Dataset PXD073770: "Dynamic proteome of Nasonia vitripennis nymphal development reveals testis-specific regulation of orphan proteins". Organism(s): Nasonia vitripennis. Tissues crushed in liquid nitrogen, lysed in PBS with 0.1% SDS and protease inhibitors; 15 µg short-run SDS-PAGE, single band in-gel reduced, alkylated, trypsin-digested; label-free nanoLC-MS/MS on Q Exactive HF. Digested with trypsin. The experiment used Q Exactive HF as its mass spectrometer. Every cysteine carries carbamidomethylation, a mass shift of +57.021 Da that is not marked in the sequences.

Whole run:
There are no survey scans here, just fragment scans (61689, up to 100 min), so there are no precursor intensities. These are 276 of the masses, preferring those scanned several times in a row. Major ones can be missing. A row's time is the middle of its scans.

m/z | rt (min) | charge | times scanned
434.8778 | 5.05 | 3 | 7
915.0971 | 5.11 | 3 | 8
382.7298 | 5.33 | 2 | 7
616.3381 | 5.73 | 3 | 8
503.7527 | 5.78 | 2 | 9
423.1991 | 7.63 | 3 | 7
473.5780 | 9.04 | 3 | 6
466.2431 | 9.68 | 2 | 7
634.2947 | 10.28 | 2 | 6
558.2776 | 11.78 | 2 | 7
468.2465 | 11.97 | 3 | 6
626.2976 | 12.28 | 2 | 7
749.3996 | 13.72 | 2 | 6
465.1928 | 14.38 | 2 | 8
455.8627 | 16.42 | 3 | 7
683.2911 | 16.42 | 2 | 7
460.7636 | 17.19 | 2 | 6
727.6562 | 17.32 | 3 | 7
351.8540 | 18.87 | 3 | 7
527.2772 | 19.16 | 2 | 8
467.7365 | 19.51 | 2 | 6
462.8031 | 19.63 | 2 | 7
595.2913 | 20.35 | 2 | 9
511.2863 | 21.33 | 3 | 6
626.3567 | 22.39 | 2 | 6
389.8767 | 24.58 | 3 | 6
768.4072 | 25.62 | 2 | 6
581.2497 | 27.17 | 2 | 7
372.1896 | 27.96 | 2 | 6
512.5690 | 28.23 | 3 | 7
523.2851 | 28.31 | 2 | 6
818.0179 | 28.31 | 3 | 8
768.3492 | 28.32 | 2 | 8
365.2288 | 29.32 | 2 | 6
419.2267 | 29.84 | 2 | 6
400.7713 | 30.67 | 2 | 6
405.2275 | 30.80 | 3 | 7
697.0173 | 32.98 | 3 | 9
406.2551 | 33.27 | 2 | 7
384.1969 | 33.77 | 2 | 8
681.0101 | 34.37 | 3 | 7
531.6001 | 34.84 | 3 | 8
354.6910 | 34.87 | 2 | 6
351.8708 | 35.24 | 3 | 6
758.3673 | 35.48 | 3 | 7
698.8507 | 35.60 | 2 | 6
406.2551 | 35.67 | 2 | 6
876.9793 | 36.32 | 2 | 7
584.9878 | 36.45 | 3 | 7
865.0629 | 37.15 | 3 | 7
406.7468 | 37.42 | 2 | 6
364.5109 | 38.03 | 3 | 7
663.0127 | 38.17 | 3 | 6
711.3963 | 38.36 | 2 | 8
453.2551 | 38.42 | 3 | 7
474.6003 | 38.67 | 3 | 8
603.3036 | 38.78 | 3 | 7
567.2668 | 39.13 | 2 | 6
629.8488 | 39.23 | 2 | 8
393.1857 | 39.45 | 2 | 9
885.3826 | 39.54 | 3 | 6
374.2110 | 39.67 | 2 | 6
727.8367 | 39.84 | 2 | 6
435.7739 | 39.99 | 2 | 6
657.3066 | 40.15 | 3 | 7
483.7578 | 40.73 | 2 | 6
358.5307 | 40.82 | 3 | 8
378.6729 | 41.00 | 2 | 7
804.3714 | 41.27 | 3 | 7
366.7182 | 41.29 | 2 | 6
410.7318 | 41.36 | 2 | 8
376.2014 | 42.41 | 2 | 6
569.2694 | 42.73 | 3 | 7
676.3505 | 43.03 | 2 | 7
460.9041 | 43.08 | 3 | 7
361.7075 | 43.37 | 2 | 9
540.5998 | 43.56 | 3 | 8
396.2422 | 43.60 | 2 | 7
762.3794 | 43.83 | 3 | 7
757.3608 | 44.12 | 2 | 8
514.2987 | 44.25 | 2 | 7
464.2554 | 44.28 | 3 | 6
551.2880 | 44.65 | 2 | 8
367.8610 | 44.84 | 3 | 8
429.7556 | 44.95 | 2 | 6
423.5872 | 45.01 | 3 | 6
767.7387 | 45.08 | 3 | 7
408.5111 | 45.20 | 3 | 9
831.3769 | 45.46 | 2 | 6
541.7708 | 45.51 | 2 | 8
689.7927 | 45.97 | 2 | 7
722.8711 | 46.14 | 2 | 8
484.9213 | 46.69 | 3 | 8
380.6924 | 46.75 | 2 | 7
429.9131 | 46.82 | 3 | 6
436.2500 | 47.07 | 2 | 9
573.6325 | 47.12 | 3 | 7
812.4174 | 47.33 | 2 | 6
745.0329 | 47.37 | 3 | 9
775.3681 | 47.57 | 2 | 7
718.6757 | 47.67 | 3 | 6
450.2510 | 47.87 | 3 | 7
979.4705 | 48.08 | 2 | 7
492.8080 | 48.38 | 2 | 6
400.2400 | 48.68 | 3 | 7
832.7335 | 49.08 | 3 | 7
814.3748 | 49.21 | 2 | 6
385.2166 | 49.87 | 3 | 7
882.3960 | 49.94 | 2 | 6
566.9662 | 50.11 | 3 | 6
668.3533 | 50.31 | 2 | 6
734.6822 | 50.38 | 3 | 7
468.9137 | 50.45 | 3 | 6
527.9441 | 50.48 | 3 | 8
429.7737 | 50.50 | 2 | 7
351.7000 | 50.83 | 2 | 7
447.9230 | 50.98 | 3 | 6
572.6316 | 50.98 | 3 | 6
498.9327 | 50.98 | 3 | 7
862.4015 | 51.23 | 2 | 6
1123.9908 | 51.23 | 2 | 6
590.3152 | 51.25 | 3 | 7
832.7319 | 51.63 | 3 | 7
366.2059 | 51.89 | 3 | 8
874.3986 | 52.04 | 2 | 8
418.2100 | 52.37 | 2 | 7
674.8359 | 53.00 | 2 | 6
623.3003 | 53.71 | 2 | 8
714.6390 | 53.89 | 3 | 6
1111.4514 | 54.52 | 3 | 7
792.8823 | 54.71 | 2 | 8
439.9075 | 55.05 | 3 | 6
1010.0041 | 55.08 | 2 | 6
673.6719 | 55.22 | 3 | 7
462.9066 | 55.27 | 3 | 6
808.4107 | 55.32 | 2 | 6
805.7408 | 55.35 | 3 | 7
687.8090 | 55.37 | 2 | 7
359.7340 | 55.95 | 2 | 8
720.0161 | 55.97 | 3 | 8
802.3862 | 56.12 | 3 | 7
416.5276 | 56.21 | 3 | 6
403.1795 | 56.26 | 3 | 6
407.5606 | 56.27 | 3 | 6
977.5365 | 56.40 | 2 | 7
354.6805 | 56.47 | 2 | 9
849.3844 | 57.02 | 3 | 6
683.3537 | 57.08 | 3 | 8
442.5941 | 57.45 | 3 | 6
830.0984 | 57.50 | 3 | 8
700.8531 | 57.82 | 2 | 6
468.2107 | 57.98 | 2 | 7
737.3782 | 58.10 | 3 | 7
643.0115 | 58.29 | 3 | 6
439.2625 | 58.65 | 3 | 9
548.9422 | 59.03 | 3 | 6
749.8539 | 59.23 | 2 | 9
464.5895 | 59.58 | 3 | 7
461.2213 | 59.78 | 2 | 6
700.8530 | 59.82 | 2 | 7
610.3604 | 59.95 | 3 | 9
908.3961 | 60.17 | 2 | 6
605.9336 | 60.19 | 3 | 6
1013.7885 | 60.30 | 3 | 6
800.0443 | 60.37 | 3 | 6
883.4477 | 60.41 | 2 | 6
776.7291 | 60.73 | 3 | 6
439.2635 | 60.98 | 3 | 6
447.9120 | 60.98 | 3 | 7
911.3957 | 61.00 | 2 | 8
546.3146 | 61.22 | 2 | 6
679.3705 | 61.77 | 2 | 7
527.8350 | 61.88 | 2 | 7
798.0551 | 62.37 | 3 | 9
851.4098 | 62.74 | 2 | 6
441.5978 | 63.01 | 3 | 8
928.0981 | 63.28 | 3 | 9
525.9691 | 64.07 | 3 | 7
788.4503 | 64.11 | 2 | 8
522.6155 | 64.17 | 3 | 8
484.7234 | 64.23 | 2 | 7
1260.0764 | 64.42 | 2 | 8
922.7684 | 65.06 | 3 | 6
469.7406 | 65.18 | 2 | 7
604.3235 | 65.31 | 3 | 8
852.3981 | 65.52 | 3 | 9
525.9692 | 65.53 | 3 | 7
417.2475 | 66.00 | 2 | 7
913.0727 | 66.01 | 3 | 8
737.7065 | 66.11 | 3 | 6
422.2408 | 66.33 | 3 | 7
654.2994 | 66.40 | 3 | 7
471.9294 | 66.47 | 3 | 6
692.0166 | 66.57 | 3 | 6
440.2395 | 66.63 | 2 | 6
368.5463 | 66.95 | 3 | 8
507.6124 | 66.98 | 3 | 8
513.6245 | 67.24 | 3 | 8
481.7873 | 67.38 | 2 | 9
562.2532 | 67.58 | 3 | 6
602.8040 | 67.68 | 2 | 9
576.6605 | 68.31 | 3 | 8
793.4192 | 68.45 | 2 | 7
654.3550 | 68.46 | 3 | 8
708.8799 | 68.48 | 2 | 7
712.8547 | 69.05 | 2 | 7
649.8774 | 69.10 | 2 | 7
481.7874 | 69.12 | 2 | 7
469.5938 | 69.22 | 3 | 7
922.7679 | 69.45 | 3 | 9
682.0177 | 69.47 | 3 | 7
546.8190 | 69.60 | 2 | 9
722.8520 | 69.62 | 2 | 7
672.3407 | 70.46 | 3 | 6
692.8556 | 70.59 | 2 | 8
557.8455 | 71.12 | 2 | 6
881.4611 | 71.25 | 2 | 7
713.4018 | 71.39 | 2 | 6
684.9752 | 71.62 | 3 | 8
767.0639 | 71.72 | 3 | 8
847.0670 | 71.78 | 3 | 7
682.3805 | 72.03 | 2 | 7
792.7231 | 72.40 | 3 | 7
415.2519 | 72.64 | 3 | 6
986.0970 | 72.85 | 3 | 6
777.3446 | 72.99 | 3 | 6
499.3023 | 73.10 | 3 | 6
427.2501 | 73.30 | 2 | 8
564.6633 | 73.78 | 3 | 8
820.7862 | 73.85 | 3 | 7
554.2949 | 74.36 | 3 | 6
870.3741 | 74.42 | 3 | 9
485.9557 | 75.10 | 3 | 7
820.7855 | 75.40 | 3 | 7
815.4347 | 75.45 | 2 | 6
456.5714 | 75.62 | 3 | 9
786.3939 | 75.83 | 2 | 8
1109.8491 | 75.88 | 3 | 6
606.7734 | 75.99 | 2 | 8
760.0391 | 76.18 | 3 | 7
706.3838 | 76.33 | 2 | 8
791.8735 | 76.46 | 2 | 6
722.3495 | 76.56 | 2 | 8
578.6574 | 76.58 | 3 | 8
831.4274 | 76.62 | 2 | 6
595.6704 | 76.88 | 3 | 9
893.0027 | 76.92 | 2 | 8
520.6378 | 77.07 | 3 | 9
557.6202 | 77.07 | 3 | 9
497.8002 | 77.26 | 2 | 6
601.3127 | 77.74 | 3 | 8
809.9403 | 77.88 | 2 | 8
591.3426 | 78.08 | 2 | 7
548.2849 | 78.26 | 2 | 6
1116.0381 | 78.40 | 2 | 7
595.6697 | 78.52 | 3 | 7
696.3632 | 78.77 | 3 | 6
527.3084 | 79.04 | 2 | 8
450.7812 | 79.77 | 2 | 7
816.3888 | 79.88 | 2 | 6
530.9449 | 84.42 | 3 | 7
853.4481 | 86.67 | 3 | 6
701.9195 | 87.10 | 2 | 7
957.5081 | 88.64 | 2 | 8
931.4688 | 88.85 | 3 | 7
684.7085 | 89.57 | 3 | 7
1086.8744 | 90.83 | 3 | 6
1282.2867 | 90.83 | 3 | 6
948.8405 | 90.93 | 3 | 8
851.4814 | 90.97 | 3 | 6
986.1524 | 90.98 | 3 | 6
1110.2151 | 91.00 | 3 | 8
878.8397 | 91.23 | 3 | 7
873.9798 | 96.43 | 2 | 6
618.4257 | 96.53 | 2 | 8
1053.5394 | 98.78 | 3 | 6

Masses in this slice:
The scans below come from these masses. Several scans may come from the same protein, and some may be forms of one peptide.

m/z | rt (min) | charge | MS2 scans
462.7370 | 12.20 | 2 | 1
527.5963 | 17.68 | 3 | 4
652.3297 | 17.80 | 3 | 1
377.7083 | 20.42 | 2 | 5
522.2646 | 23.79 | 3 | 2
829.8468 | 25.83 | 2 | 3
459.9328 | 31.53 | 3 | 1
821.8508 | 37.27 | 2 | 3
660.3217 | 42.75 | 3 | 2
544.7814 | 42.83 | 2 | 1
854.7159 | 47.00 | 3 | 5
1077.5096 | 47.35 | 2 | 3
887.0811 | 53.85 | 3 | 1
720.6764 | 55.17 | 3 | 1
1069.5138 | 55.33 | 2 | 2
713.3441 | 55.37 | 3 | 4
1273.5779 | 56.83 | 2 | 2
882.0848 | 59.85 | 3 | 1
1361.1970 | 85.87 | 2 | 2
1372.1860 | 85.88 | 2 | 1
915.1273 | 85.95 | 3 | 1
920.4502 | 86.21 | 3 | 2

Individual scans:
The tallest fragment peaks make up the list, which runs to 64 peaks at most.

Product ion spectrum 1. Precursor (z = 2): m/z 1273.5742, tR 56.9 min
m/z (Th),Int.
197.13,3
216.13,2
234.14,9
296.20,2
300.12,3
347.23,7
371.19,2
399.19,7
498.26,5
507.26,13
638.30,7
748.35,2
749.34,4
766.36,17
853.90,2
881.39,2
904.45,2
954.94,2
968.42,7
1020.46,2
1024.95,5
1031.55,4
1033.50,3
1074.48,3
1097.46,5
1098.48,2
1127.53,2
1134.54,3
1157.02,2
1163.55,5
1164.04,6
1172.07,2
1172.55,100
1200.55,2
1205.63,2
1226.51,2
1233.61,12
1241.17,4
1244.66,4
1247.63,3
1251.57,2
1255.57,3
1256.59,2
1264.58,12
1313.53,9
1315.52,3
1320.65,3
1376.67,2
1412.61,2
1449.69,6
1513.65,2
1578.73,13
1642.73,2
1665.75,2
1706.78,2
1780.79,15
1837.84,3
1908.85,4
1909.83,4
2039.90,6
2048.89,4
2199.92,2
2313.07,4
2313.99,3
Peptide matches:
1. SDPVVSYRETVSEESDQMCLSK, probability 99%
Protein: Tr-type G domain-containing protein (A0A7M7G7I0)
Fragment ions:
internal PV 197.13
y2-H2O+ 216.13
y2+ 234.14
internal PVV 296.20
b3+ 300.12
y3+ 347.23
a4+ 371.19
b4+ 399.19
b5+ 498.26
y4+ 507.26
y5+ 638.30
b7+ 748.35
y6-NH3+ 749.34
y6+ 766.36
y7+ 881.39
b8+ 904.45
b17++ 954.94
y8+ 968.42
b18++ 1020.46
y17++ 1024.95
b9+ 1033.50
y18++ 1074.48
y9+ 1097.46
b10+ 1134.54
b20++ 1157.02
y20-H2O++ 1163.55
y20-NH3++ 1164.04
y20++ 1172.55
y10+ 1226.51
b11+ 1233.61
precursor-H2O++ 1264.58
y11+ 1313.53
b12+ 1320.65
y12+ 1412.61
b13+ 1449.69
y13+ 1513.65
b14+ 1578.73
b15+ 1665.75
b16+ 1780.79
b17+ 1908.85
b18+ 2039.90
y17+ 2048.89
b19+ 2199.92

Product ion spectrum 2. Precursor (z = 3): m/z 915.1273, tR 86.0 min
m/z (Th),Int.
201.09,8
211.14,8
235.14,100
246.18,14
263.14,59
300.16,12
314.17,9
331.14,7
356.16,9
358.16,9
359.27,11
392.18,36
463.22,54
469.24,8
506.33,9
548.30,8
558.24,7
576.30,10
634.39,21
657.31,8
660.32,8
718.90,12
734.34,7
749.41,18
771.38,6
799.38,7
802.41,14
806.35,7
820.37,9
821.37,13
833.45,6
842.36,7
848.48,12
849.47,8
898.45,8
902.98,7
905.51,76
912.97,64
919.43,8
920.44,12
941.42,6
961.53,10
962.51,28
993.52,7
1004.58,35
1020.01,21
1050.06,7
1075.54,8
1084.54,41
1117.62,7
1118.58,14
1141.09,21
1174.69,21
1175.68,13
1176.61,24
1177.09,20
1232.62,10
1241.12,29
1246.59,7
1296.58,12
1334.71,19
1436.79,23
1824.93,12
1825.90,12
Peptide matches: none found

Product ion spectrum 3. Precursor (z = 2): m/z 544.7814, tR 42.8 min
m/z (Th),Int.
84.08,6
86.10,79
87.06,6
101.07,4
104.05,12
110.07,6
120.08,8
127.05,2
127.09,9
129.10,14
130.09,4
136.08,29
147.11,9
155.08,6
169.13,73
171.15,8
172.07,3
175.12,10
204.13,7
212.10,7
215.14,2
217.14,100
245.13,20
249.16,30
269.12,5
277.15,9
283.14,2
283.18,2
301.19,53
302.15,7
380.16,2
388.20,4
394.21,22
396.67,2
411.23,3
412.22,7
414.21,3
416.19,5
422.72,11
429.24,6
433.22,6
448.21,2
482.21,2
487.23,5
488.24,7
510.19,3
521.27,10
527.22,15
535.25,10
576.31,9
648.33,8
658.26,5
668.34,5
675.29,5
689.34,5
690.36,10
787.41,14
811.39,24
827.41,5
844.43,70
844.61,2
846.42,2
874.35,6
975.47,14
Peptide matches:
1. IMGPNFQPGK, probability 99%
Protein: Tr-type G domain-containing protein (A0A7M7G7I0)
Fragment ions:
K-NH3 immonium 84.08
L/I immonium 86.10
N immonium 87.06
Q immonium 101.07
M immonium 104.05
F immonium 120.08
internal GP-CO 127.09
y1-H2O+ 129.10
y1-NH3+ 130.09
y1+ 147.11
internal GP 155.08
y2+ 204.13
internal PN 212.10
a2+ 217.14
b2+ 245.13
internal GPN 269.12
internal QPG 283.14
y3-H2O+ 283.18
y3+ 301.19
b3+ 302.15
y7++ 394.21
y4-H2O+ 411.23
y4-NH3+ 412.22
y8-NH3++ 414.21
internal GPNF 416.19
y8++ 422.72
y4+ 429.24
internal PNFQ 487.23
y9++ 488.24
y5+ 576.31
y6+ 690.36
y7+ 787.41
y8-NH3+ 827.41
y8+ 844.43
y9+ 975.47
Likely co-fragmented peptide: YIYLSGTDR (2+), giving y1+ 175.12, b2+ 277.15, y4+ 448.21, y5+ 535.25, y6+ 648.33, y7+ 811.39

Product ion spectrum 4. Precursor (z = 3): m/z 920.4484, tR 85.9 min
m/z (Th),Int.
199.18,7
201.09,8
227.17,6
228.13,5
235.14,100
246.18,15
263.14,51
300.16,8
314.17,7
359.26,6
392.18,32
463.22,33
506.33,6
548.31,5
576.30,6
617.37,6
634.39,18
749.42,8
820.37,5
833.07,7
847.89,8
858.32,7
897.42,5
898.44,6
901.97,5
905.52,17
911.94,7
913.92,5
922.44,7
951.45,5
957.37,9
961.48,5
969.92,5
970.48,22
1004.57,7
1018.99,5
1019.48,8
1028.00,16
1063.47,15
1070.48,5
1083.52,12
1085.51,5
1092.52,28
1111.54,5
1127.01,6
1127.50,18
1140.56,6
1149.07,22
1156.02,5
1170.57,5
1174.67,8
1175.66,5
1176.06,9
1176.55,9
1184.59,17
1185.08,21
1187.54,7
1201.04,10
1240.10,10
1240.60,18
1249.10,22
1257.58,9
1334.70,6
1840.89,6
Peptide matches:
1. YVEAIEDVPSGNICGLVGVDQFLVK plus a calcium ion in place of two protons (+37.947 Da), site not determined, probability 90%
Protein: Tr-type G domain-containing protein (A0A7M7G7I0)
Fragment ions:
internal EA 201.09
internal NI 228.13
a2+ 235.14
y2+ 246.18
b2+ 263.14
internal VEA 300.16
internal EAI 314.17
y3+ 359.26
b3+ 392.18
b4+ 463.22
y4+ 506.33
a5+ 548.31
b5+ 576.30
y5-NH3+ 617.37
y5+ 634.39
y6+ 749.42
y23+++ 833.07
b7+ 858.32
y17++ 901.97
y8+ 905.52
b8+ 957.37
y9+ 1004.57
y19-H2O++ 1018.99
y19-NH3++ 1019.48
y19++ 1028.00
y20-H2O++ 1083.52
y20++ 1092.52
y21-NH3++ 1140.56
y21++ 1149.07
y11+ 1174.67
y22-NH3++ 1176.06
y22++ 1184.59
y23-H2O++ 1240.10
y23-NH3++ 1240.60
y23++ 1249.10
y12+ 1334.70

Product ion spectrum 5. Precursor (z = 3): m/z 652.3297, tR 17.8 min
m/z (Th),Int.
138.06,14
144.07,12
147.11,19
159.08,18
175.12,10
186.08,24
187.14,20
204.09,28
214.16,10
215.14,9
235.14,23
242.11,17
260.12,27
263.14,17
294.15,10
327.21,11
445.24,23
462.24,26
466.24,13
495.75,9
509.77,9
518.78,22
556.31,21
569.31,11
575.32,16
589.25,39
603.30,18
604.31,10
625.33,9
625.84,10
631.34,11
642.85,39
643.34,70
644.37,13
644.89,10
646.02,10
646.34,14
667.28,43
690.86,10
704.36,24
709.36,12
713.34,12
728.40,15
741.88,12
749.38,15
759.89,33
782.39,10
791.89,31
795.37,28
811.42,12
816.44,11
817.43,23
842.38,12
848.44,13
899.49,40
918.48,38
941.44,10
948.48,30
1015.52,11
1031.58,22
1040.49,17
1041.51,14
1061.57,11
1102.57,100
Peptide matches:
1. TGTITTFKDAHNM[Oxidation]KVM[Oxidation]K, probability 99%
Protein: Tr-type G domain-containing protein (A0A7M7G7I0)
Fragment ions:
y1+ 147.11
b2+ 159.08
b3-H2O+ 242.11
b3+ 260.12
y2+ 294.15
y8++ 495.75
precursor-H2O+++ 646.34
b7-H2O+ 704.36
y13-CH4SO++ 759.89
y6+ 782.39
y13++ 791.89
y14-CH4SO++ 816.44
y14++ 848.44
b9-NH3+ 948.48
y9-CH4SO+ 1041.51

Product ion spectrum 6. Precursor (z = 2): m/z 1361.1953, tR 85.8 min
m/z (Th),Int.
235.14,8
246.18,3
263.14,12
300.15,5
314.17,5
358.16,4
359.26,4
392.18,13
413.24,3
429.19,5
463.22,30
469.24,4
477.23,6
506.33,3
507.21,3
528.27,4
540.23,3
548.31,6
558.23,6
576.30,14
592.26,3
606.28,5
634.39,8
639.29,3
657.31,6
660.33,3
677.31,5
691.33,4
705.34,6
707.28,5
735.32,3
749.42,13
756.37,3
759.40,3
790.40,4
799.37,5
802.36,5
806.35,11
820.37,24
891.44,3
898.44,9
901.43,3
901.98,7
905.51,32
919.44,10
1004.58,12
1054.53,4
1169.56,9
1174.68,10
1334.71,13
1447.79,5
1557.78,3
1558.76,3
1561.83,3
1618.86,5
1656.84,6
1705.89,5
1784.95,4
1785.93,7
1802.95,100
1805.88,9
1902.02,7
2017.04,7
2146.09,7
Compared with scan 4, this peptide measures about 37.95 Da lighter. Recurring here: scan 4's y4+, y5+, y6+, y8+, y9+, y11+, y12+ and y17++. Shifted by that mass: scan 4's b7+ to 820.37, b8+ to 919.44.
Peptide matches:
1. YVEAIEDVPSGNICGLVGVDQFLVK, probability 99%
Protein: Tr-type G domain-containing protein (A0A7M7G7I0)
Fragment ions:
a2+ 235.14
y2+ 246.18
b2+ 263.14
internal VEA 300.15
internal EAI 314.17
internal IED 358.16
y3+ 359.26
b3+ 392.18
internal VEAI 413.24
b4+ 463.22
internal PSGNI 469.24
y4+ 506.33
a5+ 548.31
b5+ 576.30
y5+ 634.39
b6+ 705.34
y6+ 749.42
b7-H2O+ 802.36
b7+ 820.37
a8+ 891.44
b8-H2O+ 901.43
y17++ 901.98
y8+ 905.51
b8+ 919.44
y9+ 1004.58
y11+ 1174.68
y12+ 1334.71
y13+ 1447.79
y14+ 1561.83
y15+ 1618.86
y16+ 1705.89
y17-NH3+ 1785.93
y17+ 1802.95
y18+ 1902.02
y19+ 2017.04
y20+ 2146.09

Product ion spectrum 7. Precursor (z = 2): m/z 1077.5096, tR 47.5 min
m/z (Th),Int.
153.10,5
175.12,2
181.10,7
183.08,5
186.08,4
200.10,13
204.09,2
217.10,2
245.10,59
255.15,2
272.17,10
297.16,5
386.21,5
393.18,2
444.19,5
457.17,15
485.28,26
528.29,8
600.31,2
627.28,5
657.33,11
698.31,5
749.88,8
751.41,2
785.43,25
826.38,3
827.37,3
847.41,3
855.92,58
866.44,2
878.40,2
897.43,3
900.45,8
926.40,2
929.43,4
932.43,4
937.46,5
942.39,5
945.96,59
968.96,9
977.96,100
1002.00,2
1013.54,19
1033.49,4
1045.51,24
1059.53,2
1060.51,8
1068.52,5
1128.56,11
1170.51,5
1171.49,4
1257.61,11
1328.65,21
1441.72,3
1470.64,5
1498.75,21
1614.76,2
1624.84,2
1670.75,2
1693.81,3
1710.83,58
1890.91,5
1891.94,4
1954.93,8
Peptide matches:
1. AQPM[Oxidation]PDGLAEDIDKGDVNPR, probability 99%
Protein: Tr-type G domain-containing protein (A0A7M7G7I0)
Fragment ions:
y1+ 175.12
b2-NH3+ 183.08
b2+ 200.10
internal PM[Oxidation]-CO 217.10
internal PM[Oxidation] 245.10
y2-NH3+ 255.15
y2+ 272.17
b3+ 297.16
y3+ 386.21
b4+ 444.19
internal PM[Oxidation]PD 457.17
y4+ 485.28
y5+ 600.31
internal PM[Oxidation]PDGL 627.28
y6+ 657.33
y14++ 749.88
y7+ 785.43
b8+ 826.38
b8+ iso1 827.37
y16-NH3++ 847.41
y16++ 855.92
y8+ 900.45
y17++ 929.43
y18-CH4SO++ 945.96
y18-H2O++ 968.96
y18++ 977.96
y9+ 1013.54
y19-NH3++ 1033.49
precursor-CH4SO++ 1045.51
y10+ 1128.56
y11+ 1257.61
y12+ 1328.65
y13+ 1441.72
y14+ 1498.75
y16-NH3+ 1693.81
y16+ 1710.83
y18-CH4SO+ 1890.91
y18+ 1954.93

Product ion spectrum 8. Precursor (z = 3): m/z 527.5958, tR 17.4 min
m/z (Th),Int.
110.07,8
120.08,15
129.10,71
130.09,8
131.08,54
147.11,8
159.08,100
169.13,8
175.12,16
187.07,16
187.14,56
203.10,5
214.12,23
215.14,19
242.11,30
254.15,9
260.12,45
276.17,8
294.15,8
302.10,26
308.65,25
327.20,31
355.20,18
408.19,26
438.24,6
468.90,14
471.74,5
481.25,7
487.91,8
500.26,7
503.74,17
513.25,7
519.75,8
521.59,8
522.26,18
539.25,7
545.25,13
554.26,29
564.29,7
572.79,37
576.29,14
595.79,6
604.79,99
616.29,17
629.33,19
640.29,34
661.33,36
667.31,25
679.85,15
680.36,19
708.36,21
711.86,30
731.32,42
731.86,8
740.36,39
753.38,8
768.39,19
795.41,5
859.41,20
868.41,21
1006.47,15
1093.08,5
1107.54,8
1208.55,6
Against scan 5, this peptide measures about 374.20 Da lighter. Recurring here: that scan's b2+, b3+, y1+ and y2+. Shifted by that mass, divided by the ion's charge: that scan's y6+ to 408.19 (y3+ here), y8++ to 308.65 (y5++ here), y13++ to 604.79 (y10++ here), y14++ to 661.33 (y11++ here).
Peptide matches:
1. TGTITTFKDAHNM[Oxidation]K, probability 99%
Protein: Tr-type G domain-containing protein (A0A7M7G7I0)
Fragment ions:
H immonium 110.07
F immonium 120.08
y1-H2O+ 129.10
y1-NH3+ 130.09
a2+ 131.08
y1+ 147.11
b2+ 159.08
internal TI-CO 187.14
internal TT 203.10
internal TI 215.14
b3-H2O+ 242.11
b3+ 260.12
internal FK 276.17
y2+ 294.15
y5++ 308.65
b4-H2O+ 355.20
y3+ 408.19
y8-CH4SO++ 471.74
y4-CH4SO+ 481.25
y8++ 503.74
precursor-H2O+++ 521.59
y9-CH4SO++ 522.26
y4+ 545.25
y9++ 554.26
y10-CH4SO++ 572.79
y10-H2O++ 595.79
y10++ 604.79
y5+ 616.29
y11-CH4SO++ 629.33
y11++ 661.33
y6-CH4SO+ 667.31
y12-CH4SO++ 679.85
y12-CH4SO++ iso1 680.36
y13-CH4SO++ 708.36
y12++ 711.86
y6+ 731.32
y13-NH3++ 731.86
y13++ 740.36
y7-CH4SO+ 795.41
y7+ 859.41
y8+ 1006.47
Likely co-fragmented peptide: DADLTSM[Oxidation]SAK (2+), giving b2+ 187.07, b3+ 302.10, y5+ 539.25, y6+ 640.29, y7+ 753.38, y8+ 868.41

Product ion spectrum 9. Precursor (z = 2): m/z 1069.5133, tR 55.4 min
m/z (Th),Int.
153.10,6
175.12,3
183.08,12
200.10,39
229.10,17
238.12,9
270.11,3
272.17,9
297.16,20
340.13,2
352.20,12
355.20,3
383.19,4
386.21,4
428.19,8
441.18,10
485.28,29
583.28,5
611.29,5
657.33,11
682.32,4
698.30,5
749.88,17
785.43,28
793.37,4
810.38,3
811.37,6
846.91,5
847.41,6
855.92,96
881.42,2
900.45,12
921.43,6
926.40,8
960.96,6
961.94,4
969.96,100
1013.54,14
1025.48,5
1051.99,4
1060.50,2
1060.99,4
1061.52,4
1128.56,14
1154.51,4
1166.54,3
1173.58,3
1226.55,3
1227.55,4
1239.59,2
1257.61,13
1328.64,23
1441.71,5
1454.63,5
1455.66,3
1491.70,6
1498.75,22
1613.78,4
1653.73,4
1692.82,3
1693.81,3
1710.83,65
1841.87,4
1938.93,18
Compared with scan 7, the neutral mass is about 15.99 Da lighter. The peaks in common include scan 7's y10+, y11+, y12+, y13+, y14+, y14++, y16+ and y16++. Shifted by that mass, divided by the ion's charge: that scan's b4+ to 428.19, b8+ to 810.38, y17++ to 921.43, y18+ to 1938.93, y18++ to 969.96.
Peptide matches:
1. AQPMPDGLAEDIDKGDVNPR, probability 99%
Protein: Tr-type G domain-containing protein (A0A7M7G7I0)
Fragment ions:
y1+ 175.12
b2-NH3+ 183.08
b2+ 200.10
internal PM 229.10
internal PDG 270.11
y2+ 272.17
b3+ 297.16
internal PDGL 383.19
y3+ 386.21
b4+ 428.19
internal PMPD 441.18
y4+ 485.28
y5-NH3+ 583.28
internal PMPDGL 611.29
y6+ 657.33
y14++ 749.88
y7+ 785.43
b8+ 810.38
y16-H2O++ 846.91
y16-NH3++ 847.41
y16++ 855.92
b9+ 881.42
y8+ 900.45
y17++ 921.43
y18-H2O++ 960.96
y18++ 969.96
y9+ 1013.54
y19-NH3++ 1025.48
precursor-H2O++ 1060.50
precursor-NH3++ 1060.99
y10+ 1128.56
y11-H2O+ 1239.59
y11+ 1257.61
y12+ 1328.64
y13+ 1441.71
y14+ 1498.75
y15+ 1613.78
b16+ 1653.73
y16-H2O+ 1692.82
y16-NH3+ 1693.81
y16+ 1710.83
y17+ 1841.87
y18+ 1938.93

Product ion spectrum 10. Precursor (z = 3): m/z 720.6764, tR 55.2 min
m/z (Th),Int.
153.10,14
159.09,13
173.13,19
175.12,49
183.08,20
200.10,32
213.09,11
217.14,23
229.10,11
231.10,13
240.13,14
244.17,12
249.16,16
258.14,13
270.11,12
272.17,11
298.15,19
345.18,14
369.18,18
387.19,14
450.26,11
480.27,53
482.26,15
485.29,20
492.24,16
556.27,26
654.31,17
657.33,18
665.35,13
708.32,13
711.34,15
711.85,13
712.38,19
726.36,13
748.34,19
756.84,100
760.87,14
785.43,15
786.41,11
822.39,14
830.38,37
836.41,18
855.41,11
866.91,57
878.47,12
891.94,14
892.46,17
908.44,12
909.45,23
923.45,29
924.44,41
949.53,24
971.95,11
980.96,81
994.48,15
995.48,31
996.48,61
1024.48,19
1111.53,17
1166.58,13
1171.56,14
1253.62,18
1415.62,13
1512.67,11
Peptide matches:
1. AQPMPDGLAEDIDKGDVNPR, carrying a sodium ion in place of a proton (+21.982 Da) at an undetermined site, probability 40%
Protein: Tr-type G domain-containing protein (A0A7M7G7I0), if the peptide is right
Fragment ions:
y1+ 175.12
b2-NH3+ 183.08
b2+ 200.10
internal PDG 270.11
y2+ 272.17
y4+ 485.29
y10-NH3++ 556.27
y18+++ 654.31
y6+ 657.33
y14++ 760.87
y7+ 785.43
y16++ 866.91
y18-H2O++ 971.95
y18++ 980.96
y10-NH3+ 1111.53

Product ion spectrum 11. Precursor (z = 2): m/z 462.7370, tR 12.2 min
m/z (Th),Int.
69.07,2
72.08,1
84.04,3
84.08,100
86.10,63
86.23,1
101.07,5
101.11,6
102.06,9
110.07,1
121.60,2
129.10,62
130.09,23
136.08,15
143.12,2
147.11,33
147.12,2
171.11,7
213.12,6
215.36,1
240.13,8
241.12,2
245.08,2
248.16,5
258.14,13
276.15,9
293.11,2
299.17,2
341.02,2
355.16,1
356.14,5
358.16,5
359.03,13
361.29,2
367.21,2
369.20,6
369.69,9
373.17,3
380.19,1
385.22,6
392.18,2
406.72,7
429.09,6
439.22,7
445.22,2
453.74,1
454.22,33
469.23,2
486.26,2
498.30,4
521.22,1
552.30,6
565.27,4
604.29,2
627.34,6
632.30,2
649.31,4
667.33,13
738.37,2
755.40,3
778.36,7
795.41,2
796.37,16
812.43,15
Peptide matches:
1. KEDLYEK, probability 99%
Protein: Tr-type G domain-containing protein (A0A7M7G7I0)
Fragment ions:
E-H2O immonium 84.04
K-NH3 immonium 84.08
L/I immonium 86.10
a1+ 101.11
E immonium 102.06
y1-H2O+ 129.10
y1-NH3+ 130.09
Y immonium 136.08
y1+ 147.11
b2-H2O+ 240.13
b2-NH3+ 241.12
internal ED 245.08
b2+ 258.14
y2+ 276.15
internal YE 293.11
b3-H2O+ 355.16
b3-NH3+ 356.14
internal EDL 358.16
b3+ 373.17
internal DLY 392.18
y3+ 439.22
precursor-NH3++ 454.22
b4-NH3+ 469.23
b4+ 486.26
internal EDLY 521.22
y4+ 552.30
b5+ 649.31
y5+ 667.33
b6+ 778.36
y6+ 796.37
Likely co-fragmented peptide: IGQEIHTK (2+), giving b2+ 171.11, y2+ 248.16, b3+ 299.17, y3+ 385.22, y4+ 498.30, y5+ 627.34, y6+ 755.40, y7+ 812.43

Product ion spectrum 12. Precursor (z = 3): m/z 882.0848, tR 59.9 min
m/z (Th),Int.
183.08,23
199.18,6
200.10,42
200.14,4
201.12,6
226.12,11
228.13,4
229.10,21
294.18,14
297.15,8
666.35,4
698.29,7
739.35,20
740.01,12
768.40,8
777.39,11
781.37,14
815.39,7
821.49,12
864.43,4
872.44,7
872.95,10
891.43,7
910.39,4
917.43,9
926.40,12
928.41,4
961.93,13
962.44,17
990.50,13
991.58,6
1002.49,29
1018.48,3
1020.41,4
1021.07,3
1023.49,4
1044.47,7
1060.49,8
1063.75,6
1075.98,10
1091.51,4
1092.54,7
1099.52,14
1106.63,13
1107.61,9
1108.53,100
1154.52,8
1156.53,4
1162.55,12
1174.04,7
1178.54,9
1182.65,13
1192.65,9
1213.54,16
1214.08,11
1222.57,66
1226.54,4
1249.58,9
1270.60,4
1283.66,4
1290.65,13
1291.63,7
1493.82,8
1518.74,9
Peptide matches:
1. AQPMPDGLAEDIDKGDVNPRDDFK isolated at M+1, probability 99%
Protein: Tr-type G domain-containing protein (A0A7M7G7I0)
Fragment ions:
b2-NH3+ 183.08
b2+ 200.10
internal QP 226.12
internal PM 229.10
y2+ 294.18
b3+ 297.15
y6+ 777.39
y7+ 891.43
y16++ 917.43
y8+ 990.50
y18++ 1002.49
b20++ 1060.49
y20-H2O++ 1099.52
y20++ 1108.53
y10+ 1162.55
y21++ 1174.04
y22-NH3++ 1214.08
y22++ 1222.57
y11+ 1290.65
y13+ 1518.74

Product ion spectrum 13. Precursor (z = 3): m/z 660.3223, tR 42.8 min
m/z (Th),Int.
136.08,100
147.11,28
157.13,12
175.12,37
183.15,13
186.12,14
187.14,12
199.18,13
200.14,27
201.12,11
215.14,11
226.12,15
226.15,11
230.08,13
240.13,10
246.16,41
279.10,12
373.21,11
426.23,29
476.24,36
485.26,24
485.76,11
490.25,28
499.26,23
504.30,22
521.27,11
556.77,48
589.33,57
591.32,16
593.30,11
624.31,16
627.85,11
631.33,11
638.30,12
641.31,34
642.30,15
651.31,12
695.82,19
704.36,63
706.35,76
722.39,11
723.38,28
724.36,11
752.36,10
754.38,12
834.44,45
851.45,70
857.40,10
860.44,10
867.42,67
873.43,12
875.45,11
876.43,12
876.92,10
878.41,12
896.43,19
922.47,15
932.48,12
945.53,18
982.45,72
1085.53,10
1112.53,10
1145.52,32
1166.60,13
Peptide matches:
1. ARYLSDKYDYDITEAR, probability 99%
Protein: Tr-type G domain-containing protein (A0A7M7G7I0)
Fragment ions:
Y immonium 136.08
y1+ 175.12
internal IT-CO 187.14
internal LS 201.12
internal IT 215.14
y2+ 246.16
internal YD 279.10
y4+ 476.24
b8-H2O++ 490.25
b8++ 499.26
b4+ 504.30
b9++ 556.77
y5+ 589.33
b5+ 591.32
b10++ 638.30
b11++ 695.82
y6+ 704.36
b6+ 706.35
b12++ 752.36
b7+ 834.44
y7+ 867.42
y8+ 982.45
b9+ 1112.53
y9+ 1145.52

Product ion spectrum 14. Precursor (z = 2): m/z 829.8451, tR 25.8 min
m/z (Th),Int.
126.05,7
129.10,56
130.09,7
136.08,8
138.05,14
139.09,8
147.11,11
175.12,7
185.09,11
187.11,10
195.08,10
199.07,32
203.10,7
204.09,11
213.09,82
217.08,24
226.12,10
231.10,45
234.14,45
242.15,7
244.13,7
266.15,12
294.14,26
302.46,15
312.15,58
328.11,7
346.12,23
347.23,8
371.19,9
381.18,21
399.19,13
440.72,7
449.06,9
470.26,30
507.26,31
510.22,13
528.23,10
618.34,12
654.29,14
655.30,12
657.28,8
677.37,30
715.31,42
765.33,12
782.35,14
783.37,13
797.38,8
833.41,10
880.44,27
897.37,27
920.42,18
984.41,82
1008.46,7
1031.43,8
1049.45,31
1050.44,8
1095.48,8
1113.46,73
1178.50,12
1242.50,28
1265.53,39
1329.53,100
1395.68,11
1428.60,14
Relative to scan 1, the neutral mass is about 887.46 Da lighter. The peaks in common include that scan's y2+, y3+ and y4+.
Peptide matches:
1. ETVSEESDQM[Oxidation]CLSK, probability 99%
Protein: Tr-type G domain-containing protein (A0A7M7G7I0)
Fragment ions:
y1-H2O+ 129.10
y1-NH3+ 130.09
y1+ 147.11
internal VS 187.11
internal SE-H2O 199.07
a2+ 203.10
b2-H2O+ 213.09
internal SE 217.08
b2+ 231.10
y2+ 234.14
b3-H2O+ 312.15
internal SEE 346.12
y3+ 347.23
b4-H2O+ 399.19
y4+ 507.26
b5-H2O+ 528.23
y5+ 654.29
b6-H2O+ 657.28
y13++ 765.33
y6+ 782.35
y7+ 897.37
y8+ 984.41
y9-CH4SO+ 1049.45
y9+ 1113.46
y10-CH4SO+ 1178.50
y10+ 1242.50
y11-CH4SO+ 1265.53
y11+ 1329.53
y12+ 1428.60

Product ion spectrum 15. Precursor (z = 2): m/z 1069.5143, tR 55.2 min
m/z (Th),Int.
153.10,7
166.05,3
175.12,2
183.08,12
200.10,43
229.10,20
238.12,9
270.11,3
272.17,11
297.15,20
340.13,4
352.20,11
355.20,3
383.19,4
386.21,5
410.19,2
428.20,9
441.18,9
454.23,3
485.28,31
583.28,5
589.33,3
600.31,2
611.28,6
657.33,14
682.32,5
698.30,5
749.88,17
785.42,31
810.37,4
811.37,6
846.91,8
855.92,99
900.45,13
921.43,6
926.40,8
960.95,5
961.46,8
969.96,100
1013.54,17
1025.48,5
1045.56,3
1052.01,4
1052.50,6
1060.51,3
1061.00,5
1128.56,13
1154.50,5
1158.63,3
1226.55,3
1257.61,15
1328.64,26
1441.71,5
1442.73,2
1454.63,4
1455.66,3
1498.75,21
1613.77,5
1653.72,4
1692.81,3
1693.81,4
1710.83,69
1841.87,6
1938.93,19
Same precursor as scan 9 and at about the same time. Shared peaks include scan 9's y14++, y15+, y16+, y16++, y17+, y17++, y18+ and y18++.
Peptide matches:
1. AQPMPDGLAEDIDKGDVNPR, probability 99%
Protein: Tr-type G domain-containing protein (A0A7M7G7I0)
Fragment ions:
y1+ 175.12
b2-NH3+ 183.08
b2+ 200.10
internal PM 229.10
internal PDG 270.11
y2+ 272.17
b3+ 297.15
internal PDGL 383.19
y3+ 386.21
b4-H2O+ 410.19
b4+ 428.20
internal PMPD 441.18
internal PDGLA 454.23
y4+ 485.28
y5-NH3+ 583.28
y5+ 600.31
internal PMPDGL 611.28
y6+ 657.33
y14++ 749.88
y7+ 785.42
b8+ 810.37
y16-H2O++ 846.91
y16++ 855.92
y8+ 900.45
y17++ 921.43
y18-H2O++ 960.95
y18-H2O++ iso1 961.46
y18++ 969.96
y9+ 1013.54
y19-NH3++ 1025.48
precursor-H2O++ 1060.51
precursor-NH3++ 1061.00
y10+ 1128.56
y11+ 1257.61
y12+ 1328.64
y14+ 1498.75
y15+ 1613.77
y16-H2O+ 1692.81
y16-NH3+ 1693.81
y16+ 1710.83
y17+ 1841.87
y18+ 1938.93

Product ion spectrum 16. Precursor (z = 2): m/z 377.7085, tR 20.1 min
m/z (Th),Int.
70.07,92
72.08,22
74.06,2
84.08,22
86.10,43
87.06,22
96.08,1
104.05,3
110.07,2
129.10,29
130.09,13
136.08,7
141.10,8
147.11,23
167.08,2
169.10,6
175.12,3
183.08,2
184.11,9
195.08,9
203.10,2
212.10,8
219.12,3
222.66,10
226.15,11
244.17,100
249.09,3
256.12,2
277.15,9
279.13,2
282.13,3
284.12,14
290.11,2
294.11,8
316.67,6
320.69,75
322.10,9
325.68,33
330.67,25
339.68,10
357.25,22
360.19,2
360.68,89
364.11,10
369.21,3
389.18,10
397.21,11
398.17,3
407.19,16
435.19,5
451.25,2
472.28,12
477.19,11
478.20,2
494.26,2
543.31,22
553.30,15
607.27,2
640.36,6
Peptide matches:
1. NPADLPK, probability 99%
Protein: Tr-type G domain-containing protein (A0A7M7G7I0)
Fragment ions:
P immonium 70.07
K-NH3 immonium 84.08
L/I immonium 86.10
a1+ 87.06
y1-H2O+ 129.10
y1-NH3+ 130.09
internal PA-CO 141.10
y1+ 147.11
internal PA 169.10
a2+ 184.11
b2-NH3+ 195.08
b2+ 212.10
y2-H2O+ 226.15
y2+ 244.17
internal PAD 284.12
y6++ 320.69
y3+ 357.25
internal PADL 397.21
b4+ 398.17
y4+ 472.28
y5+ 543.31
y6+ 640.36

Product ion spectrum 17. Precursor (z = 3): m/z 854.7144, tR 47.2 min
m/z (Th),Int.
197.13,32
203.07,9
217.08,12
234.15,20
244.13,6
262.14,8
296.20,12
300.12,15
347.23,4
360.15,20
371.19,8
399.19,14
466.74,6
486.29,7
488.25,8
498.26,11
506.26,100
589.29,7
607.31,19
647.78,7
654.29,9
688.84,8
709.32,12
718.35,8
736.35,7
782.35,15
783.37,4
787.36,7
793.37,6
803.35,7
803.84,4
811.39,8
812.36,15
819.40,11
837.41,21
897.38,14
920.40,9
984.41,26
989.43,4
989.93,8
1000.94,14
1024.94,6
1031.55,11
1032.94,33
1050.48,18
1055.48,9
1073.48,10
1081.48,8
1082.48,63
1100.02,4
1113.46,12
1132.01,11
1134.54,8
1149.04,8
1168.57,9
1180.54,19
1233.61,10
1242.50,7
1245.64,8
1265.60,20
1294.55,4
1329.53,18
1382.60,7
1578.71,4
Relative to scan 1, the neutral mass is about 15.99 Da heavier. The peaks in common include scan 1's b3+, b4+, b5+, b10+, b11+, b14+, y2+ and y3+. Moved by the same mass: scan 1's y5+ to 654.29, y6+ to 782.35, y7+ to 897.38, y8+ to 984.41, y9+ to 1113.46.
Peptide matches:
1. SDPVVSYRETVSEESDQM[Oxidation]CLSK, probability 99%
Protein: Tr-type G domain-containing protein (A0A7M7G7I0)
Fragment ions:
b2+ 203.07
y2+ 234.15
internal PVV 296.20
b3+ 300.12
y3+ 347.23
a4+ 371.19
b4+ 399.19
b5+ 498.26
y5+ 654.29
y6-CH4SO+ 718.35
y6+ 782.35
y20+++ 787.36
y7+ 897.38
y8+ 984.41
y16++ 989.43
y16++ iso1 989.93
y17-CH4SO++ 1000.94
y17++ 1032.94
y18-CH4SO++ 1050.48
y18-H2O++ 1073.48
y18++ 1082.48
y19-CH4SO++ 1100.02
y9+ 1113.46
y19++ 1132.01
b10+ 1134.54
y20++ 1180.54
b11+ 1233.61
y10+ 1242.50
y11+ 1329.53
b14+ 1578.71

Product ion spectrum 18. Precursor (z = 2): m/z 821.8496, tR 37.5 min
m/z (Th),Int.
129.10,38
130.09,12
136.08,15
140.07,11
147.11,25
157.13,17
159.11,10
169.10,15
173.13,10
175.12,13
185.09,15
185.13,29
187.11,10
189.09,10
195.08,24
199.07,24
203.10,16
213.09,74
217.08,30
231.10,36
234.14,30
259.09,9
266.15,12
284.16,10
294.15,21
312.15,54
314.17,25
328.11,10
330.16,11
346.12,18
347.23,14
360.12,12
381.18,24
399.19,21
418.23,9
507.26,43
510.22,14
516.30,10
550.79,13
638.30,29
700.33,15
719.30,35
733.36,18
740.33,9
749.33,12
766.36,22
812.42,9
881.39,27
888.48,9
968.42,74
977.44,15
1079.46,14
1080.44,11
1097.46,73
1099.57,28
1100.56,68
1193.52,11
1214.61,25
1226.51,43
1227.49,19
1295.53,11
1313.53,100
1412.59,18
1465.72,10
Relative to scan 14, the neutral mass is about 15.99 Da lighter. The peaks in common include that scan's b2+, y1+, y2+, y3+ and y4+. Shifted by that mass: that scan's y5+ to 638.30, y6+ to 766.36, y7+ to 881.39, y8+ to 968.42, y9+ to 1097.46.
Peptide matches:
1. ETVSEESDQMCLSK, probability 99%
Protein: Tr-type G domain-containing protein (A0A7M7G7I0)
Fragment ions:
y1-H2O+ 129.10
y1-NH3+ 130.09
y1+ 147.11
internal VS-CO 159.11
internal VS-H2O 169.10
internal VS 187.11
internal SE-CO 189.09
internal SE-H2O 199.07
a2+ 203.10
b2-H2O+ 213.09
internal SE 217.08
b2+ 231.10
y2+ 234.14
internal EE 259.09
b3-H2O+ 312.15
internal SEE-H2O 328.11
b3+ 330.16
internal SEE 346.12
y3+ 347.23
b4-H2O+ 399.19
y4+ 507.26
y5+ 638.30
y6-NH3+ 749.33
y6+ 766.36
y7+ 881.39
y8+ 968.42
y9-H2O+ 1079.46
y9+ 1097.46
y10+ 1226.51
y11-H2O+ 1295.53
y11+ 1313.53
y12+ 1412.59

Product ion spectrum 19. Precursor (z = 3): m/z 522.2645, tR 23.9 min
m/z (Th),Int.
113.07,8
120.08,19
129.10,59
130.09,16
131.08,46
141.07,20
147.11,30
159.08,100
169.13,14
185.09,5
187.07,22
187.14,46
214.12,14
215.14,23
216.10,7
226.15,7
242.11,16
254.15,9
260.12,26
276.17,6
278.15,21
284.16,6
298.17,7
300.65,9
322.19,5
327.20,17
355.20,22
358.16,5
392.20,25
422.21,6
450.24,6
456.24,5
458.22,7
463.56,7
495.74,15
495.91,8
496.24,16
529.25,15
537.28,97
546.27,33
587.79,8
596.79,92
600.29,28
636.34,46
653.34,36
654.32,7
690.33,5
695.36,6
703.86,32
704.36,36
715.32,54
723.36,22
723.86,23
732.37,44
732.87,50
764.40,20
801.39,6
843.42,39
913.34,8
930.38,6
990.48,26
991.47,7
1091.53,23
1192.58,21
Against scan 8, the neutral mass is about 15.99 Da lighter. Recurring here: that scan's b2+, b3+ and y1+. Shifted by that mass, divided by the ion's charge: that scan's y2+ to 278.15, y3+ to 392.20, y4+ to 529.25, y5+ to 600.29, y5++ to 300.65.
Peptide matches:
1. TGTITTFKDAHNMK, probability 99%
Protein: Tr-type G domain-containing protein (A0A7M7G7I0)
Fragment ions:
F immonium 120.08
y1-H2O+ 129.10
y1-NH3+ 130.09
a2+ 131.08
b2-H2O+ 141.07
y1+ 147.11
b2+ 159.08
internal TI-CO 187.14
internal TI 215.14
b3-H2O+ 242.11
b3+ 260.12
internal FK 276.17
y2+ 278.15
y5++ 300.65
b4-H2O+ 355.20
y6++ 358.16
y3+ 392.20
y7++ 422.21
b5-H2O+ 456.24
y8++ 495.74
y8++ iso1 496.24
y4+ 529.25
y9++ 546.27
y10-H2O++ 587.79
y10++ 596.79
y5+ 600.29
y11++ 653.34
y12-NH3++ 695.36
y12++ 703.86
b7-H2O+ 704.36
y6+ 715.32
y13-H2O++ 723.36
y13-NH3++ 723.86
y13++ 732.37
y13++ iso1 732.87
y7+ 843.42
y8+ 990.48
y9+ 1091.53
y10+ 1192.58
Likely co-fragmented peptide: GEDKDEQQVSQFR (3+), giving b2+ 187.07, y2+ 322.19, y3+ 450.24, y4+ 537.28, y5+ 636.34, y6+ 764.40, b8+ 930.38

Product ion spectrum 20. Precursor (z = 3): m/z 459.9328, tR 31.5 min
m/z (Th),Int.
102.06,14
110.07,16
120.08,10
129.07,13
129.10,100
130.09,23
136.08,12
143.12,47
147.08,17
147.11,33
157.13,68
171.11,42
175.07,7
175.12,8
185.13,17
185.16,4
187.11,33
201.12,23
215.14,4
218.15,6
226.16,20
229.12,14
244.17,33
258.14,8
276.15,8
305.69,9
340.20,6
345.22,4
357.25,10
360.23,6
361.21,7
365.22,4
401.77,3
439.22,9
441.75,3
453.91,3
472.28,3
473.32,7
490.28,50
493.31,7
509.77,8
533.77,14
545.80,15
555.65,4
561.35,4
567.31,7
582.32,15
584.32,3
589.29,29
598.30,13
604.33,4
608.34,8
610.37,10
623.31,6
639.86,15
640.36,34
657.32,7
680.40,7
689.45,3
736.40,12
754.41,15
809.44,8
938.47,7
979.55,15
Against scan 16, the neutral mass is about 623.37 Da heavier. Shared peaks include that scan's y1+, y2+, y3+, y4+ and y6+.
Peptide matches:
1. VAVEPKNPADLPK, probability 90%
Protein: Tr-type G domain-containing protein (A0A7M7G7I0)
Fragment ions:
E immonium 102.06
y1-H2O+ 129.10
y1-NH3+ 130.09
a2+ 143.12
y1+ 147.11
b2+ 171.11
y2-H2O+ 226.16
y2+ 244.17
internal PKN 340.20
y3+ 357.25
y8++ 441.75
y4+ 472.28
y9++ 490.28
y10-H2O++ 545.80
y11++ 604.33
internal PKNPAD 623.31
y12++ 639.86
y6+ 640.36
y7-H2O+ 736.40
y7+ 754.41
y9+ 979.55
Likely co-fragmented peptide: DVKQADLDKFAK (3+), giving y2+ 218.15, y3+ 365.22, y4+ 493.31, y5+ 608.34, b6+ 657.32

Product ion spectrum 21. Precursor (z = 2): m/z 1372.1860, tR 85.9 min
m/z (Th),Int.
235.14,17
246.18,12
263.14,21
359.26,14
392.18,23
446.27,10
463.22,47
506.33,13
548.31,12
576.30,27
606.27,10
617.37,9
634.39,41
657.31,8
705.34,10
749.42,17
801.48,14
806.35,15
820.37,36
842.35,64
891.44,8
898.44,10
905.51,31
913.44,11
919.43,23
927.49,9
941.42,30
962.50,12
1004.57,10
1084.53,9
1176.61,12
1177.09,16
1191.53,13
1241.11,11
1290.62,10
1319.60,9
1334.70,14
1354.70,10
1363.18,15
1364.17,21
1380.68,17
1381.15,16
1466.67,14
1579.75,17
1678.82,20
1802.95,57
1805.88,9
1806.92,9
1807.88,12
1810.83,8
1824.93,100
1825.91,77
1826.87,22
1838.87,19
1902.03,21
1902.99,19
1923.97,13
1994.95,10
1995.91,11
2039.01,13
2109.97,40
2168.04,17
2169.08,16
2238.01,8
Compared with scan 6, this peptide measures about 21.98 Da heavier. Recurring here: scan 6's y4+, y5+, y6+, y8+, y9+, y12+, y17+ and y18+. Shifted by that mass: that scan's b7+ to 842.35, b8+ to 941.42, y19+ to 2039.01, y20+ to 2168.04.
Peptide matches:
1. YVEAIEDVPSGNICGLVGVDQFLVK, carrying a sodium ion in place of a proton (+21.982 Da) at an undetermined site, probability 90%
Protein: Tr-type G domain-containing protein (A0A7M7G7I0)
Fragment ions:
a2+ 235.14
y2+ 246.18
b2+ 263.14
y3+ 359.26
b3+ 392.18
b4+ 463.22
y4+ 506.33
a5+ 548.31
b5+ 576.30
y5-NH3+ 617.37
y5+ 634.39
b6+ 705.34
y6+ 749.42
b7+ 842.35
y8+ 905.51
b8+ 941.42
y9+ 1004.57
y20++ 1084.53
y22++ 1176.61
y23++ 1241.11
y12+ 1334.70
precursor-H2O++ 1363.18
y17+ 1802.95
b17+ 1838.87
y18+ 1902.03
b19+ 1994.95
y19+ 2039.01
b20+ 2109.97
y20+ 2168.04
b21+ 2238.01

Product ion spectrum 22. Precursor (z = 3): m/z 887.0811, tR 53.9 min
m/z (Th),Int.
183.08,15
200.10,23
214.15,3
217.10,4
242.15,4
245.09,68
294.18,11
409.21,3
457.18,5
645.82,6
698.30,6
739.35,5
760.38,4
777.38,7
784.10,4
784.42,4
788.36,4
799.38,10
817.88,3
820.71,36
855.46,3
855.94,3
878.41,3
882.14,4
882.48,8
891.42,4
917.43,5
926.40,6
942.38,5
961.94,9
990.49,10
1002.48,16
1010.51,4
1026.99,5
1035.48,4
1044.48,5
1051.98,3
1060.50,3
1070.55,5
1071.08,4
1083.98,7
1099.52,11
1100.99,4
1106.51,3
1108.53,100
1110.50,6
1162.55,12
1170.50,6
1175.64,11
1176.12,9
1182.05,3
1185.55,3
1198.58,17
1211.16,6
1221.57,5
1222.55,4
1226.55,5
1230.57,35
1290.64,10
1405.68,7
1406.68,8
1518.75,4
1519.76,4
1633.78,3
Against scan 7, the neutral mass is about 505.22 Da heavier. Shared peaks include scan 7's b2+. Moved by the same mass: scan 7's y2+ to 777.38 (y6+ here), y3+ to 891.42 (y7+ here), y4+ to 990.49 (y8+ here), y6+ to 1162.55 (y10+ here), y7+ to 1290.64 (y11+ here).
Peptide matches:
1. AQPM[Oxidation]PDGLAEDIDKGDVNPRDDFK, probability 99%
Protein: Tr-type G domain-containing protein (A0A7M7G7I0)
Fragment ions:
b2-NH3+ 183.08
b2+ 200.10
internal PM[Oxidation]-CO 217.10
internal GLA 242.15
internal PM[Oxidation] 245.09
y2+ 294.18
y3+ 409.21
internal PM[Oxidation]PD 457.18
y11++ 645.82
y6+ 777.38
y21+++ 788.36
y22+++ 820.71
y7+ 891.42
y16++ 917.43
y8+ 990.49
y18++ 1002.48
y20-H2O++ 1099.52
y20++ 1108.53
y10+ 1162.55
y21++ 1182.05
y22-CH4SO++ 1198.58
y22-H2O++ 1221.57
y22++ 1230.57
y11+ 1290.64
y12+ 1405.68
y12+ iso1 1406.68
y13+ 1518.75
y13+ iso1 1519.76
y14+ 1633.78

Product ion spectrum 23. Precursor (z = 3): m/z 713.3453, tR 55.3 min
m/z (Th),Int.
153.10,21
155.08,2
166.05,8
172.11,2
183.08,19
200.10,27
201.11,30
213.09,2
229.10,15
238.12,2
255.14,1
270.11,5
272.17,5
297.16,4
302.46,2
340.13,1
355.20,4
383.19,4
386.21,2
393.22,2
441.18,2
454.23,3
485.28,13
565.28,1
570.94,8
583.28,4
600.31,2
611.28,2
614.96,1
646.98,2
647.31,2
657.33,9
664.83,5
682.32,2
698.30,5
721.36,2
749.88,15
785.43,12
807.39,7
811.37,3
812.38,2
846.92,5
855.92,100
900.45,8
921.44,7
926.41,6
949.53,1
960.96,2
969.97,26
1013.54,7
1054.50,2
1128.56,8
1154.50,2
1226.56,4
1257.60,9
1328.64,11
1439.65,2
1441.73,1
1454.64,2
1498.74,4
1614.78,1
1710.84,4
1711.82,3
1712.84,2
The same neutral mass as scan 15, at another charge and at about the same time. The peaks in common include scan 15's y10+, y11+, y12+, y14+, y14++, y16++, y17++ and y18++.
Peptide matches:
1. AQPMPDGLAEDIDKGDVNPR, probability 99%
Protein: Tr-type G domain-containing protein (A0A7M7G7I0)
Fragment ions:
a2+ 172.11
b2-NH3+ 183.08
b2+ 200.10
internal PM-CO 201.11
internal PD 213.09
internal PM 229.10
y2-NH3+ 255.14
internal PDG 270.11
y2+ 272.17
b3+ 297.16
internal PDGL 383.19
y3+ 386.21
y7++ 393.22
internal PMPD 441.18
internal PDGLA 454.23
y4+ 485.28
internal PDGLAE 583.28
y5+ 600.31
internal PMPDGL 611.28
y18+++ 646.98
y18+++ iso1 647.31
y6+ 657.33
y12++ 664.83
y13++ 721.36
y14++ 749.88
y7+ 785.43
y15++ 807.39
y16-H2O++ 846.92
y16++ 855.92
y8+ 900.45
y17++ 921.44
y18-H2O++ 960.96
y18++ 969.97
y9+ 1013.54
y10+ 1128.56
y11+ 1257.60
y12+ 1328.64
y13+ 1441.73
y14+ 1498.74

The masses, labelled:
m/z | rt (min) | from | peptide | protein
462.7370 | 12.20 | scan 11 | KEDLYEK | Tr-type G domain-containing protein (A0A7M7G7I0)
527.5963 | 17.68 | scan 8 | TGTITTFKDAHNM[Oxidation]K | Tr-type G domain-containing protein (A0A7M7G7I0)
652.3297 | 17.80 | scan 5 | TGTITTFKDAHNM[Oxidation]KVM[Oxidation]K | Tr-type G domain-containing protein (A0A7M7G7I0)
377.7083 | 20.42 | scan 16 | NPADLPK | Tr-type G domain-containing protein (A0A7M7G7I0)
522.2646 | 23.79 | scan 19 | TGTITTFKDAHNMK | Tr-type G domain-containing protein (A0A7M7G7I0)
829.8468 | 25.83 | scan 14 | ETVSEESDQM[Oxidation]CLSK | Tr-type G domain-containing protein (A0A7M7G7I0)
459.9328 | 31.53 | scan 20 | VAVEPKNPADLPK | Tr-type G domain-containing protein (A0A7M7G7I0)
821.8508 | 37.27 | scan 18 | ETVSEESDQMCLSK | Tr-type G domain-containing protein (A0A7M7G7I0)
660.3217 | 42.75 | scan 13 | ARYLSDKYDYDITEAR | Tr-type G domain-containing protein (A0A7M7G7I0)
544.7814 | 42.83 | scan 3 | IMGPNFQPGK | Tr-type G domain-containing protein (A0A7M7G7I0)
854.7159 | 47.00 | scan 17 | SDPVVSYRETVSEESDQM[Oxidation]CLSK | Tr-type G domain-containing protein (A0A7M7G7I0)
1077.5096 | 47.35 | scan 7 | AQPM[Oxidation]PDGLAEDIDKGDVNPR | Tr-type G domain-containing protein (A0A7M7G7I0)
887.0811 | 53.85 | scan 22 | AQPM[Oxidation]PDGLAEDIDKGDVNPRDDFK | Tr-type G domain-containing protein (A0A7M7G7I0)
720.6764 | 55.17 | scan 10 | AQPMPDGLAEDIDKGDVNPR with a sodium ion in place of a proton (+21.982 Da); the site is not settled (only a guess) | Tr-type G domain-containing protein (A0A7M7G7I0), if the peptide is right
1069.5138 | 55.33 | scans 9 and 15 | AQPMPDGLAEDIDKGDVNPR | Tr-type G domain-containing protein (A0A7M7G7I0)
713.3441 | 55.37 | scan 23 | AQPMPDGLAEDIDKGDVNPR | Tr-type G domain-containing protein (A0A7M7G7I0)
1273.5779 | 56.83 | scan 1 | SDPVVSYRETVSEESDQMCLSK | Tr-type G domain-containing protein (A0A7M7G7I0)
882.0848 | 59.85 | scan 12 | AQPMPDGLAEDIDKGDVNPRDDFK isolated at M+1 | Tr-type G domain-containing protein (A0A7M7G7I0)
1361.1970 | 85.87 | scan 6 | YVEAIEDVPSGNICGLVGVDQFLVK | Tr-type G domain-containing protein (A0A7M7G7I0)
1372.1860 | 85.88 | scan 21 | YVEAIEDVPSGNICGLVGVDQFLVK + a sodium ion in place of a proton (+21.982 Da) (site open) | Tr-type G domain-containing protein (A0A7M7G7I0)
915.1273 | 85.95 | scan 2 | no label | -
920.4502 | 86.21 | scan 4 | YVEAIEDVPSGNICGLVGVDQFLVK + a calcium ion in place of two protons (+37.947 Da) (site open) | Tr-type G domain-containing protein (A0A7M7G7I0)

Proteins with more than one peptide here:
- Scans 1, 3, 4, 5, 6, 7, 8, 9, 11, 12, 13, 14, 15, 16, 17, 18, 19, 20, 21, 22 and 23: 12 peptides of Tr-type G domain-containing protein (A0A7M7G7I0). These scans cover residues 415-431, 443-484, 493-505, 559-580, 592-615 and 618-633 of its 844 residues. Scan 10 may belong here too.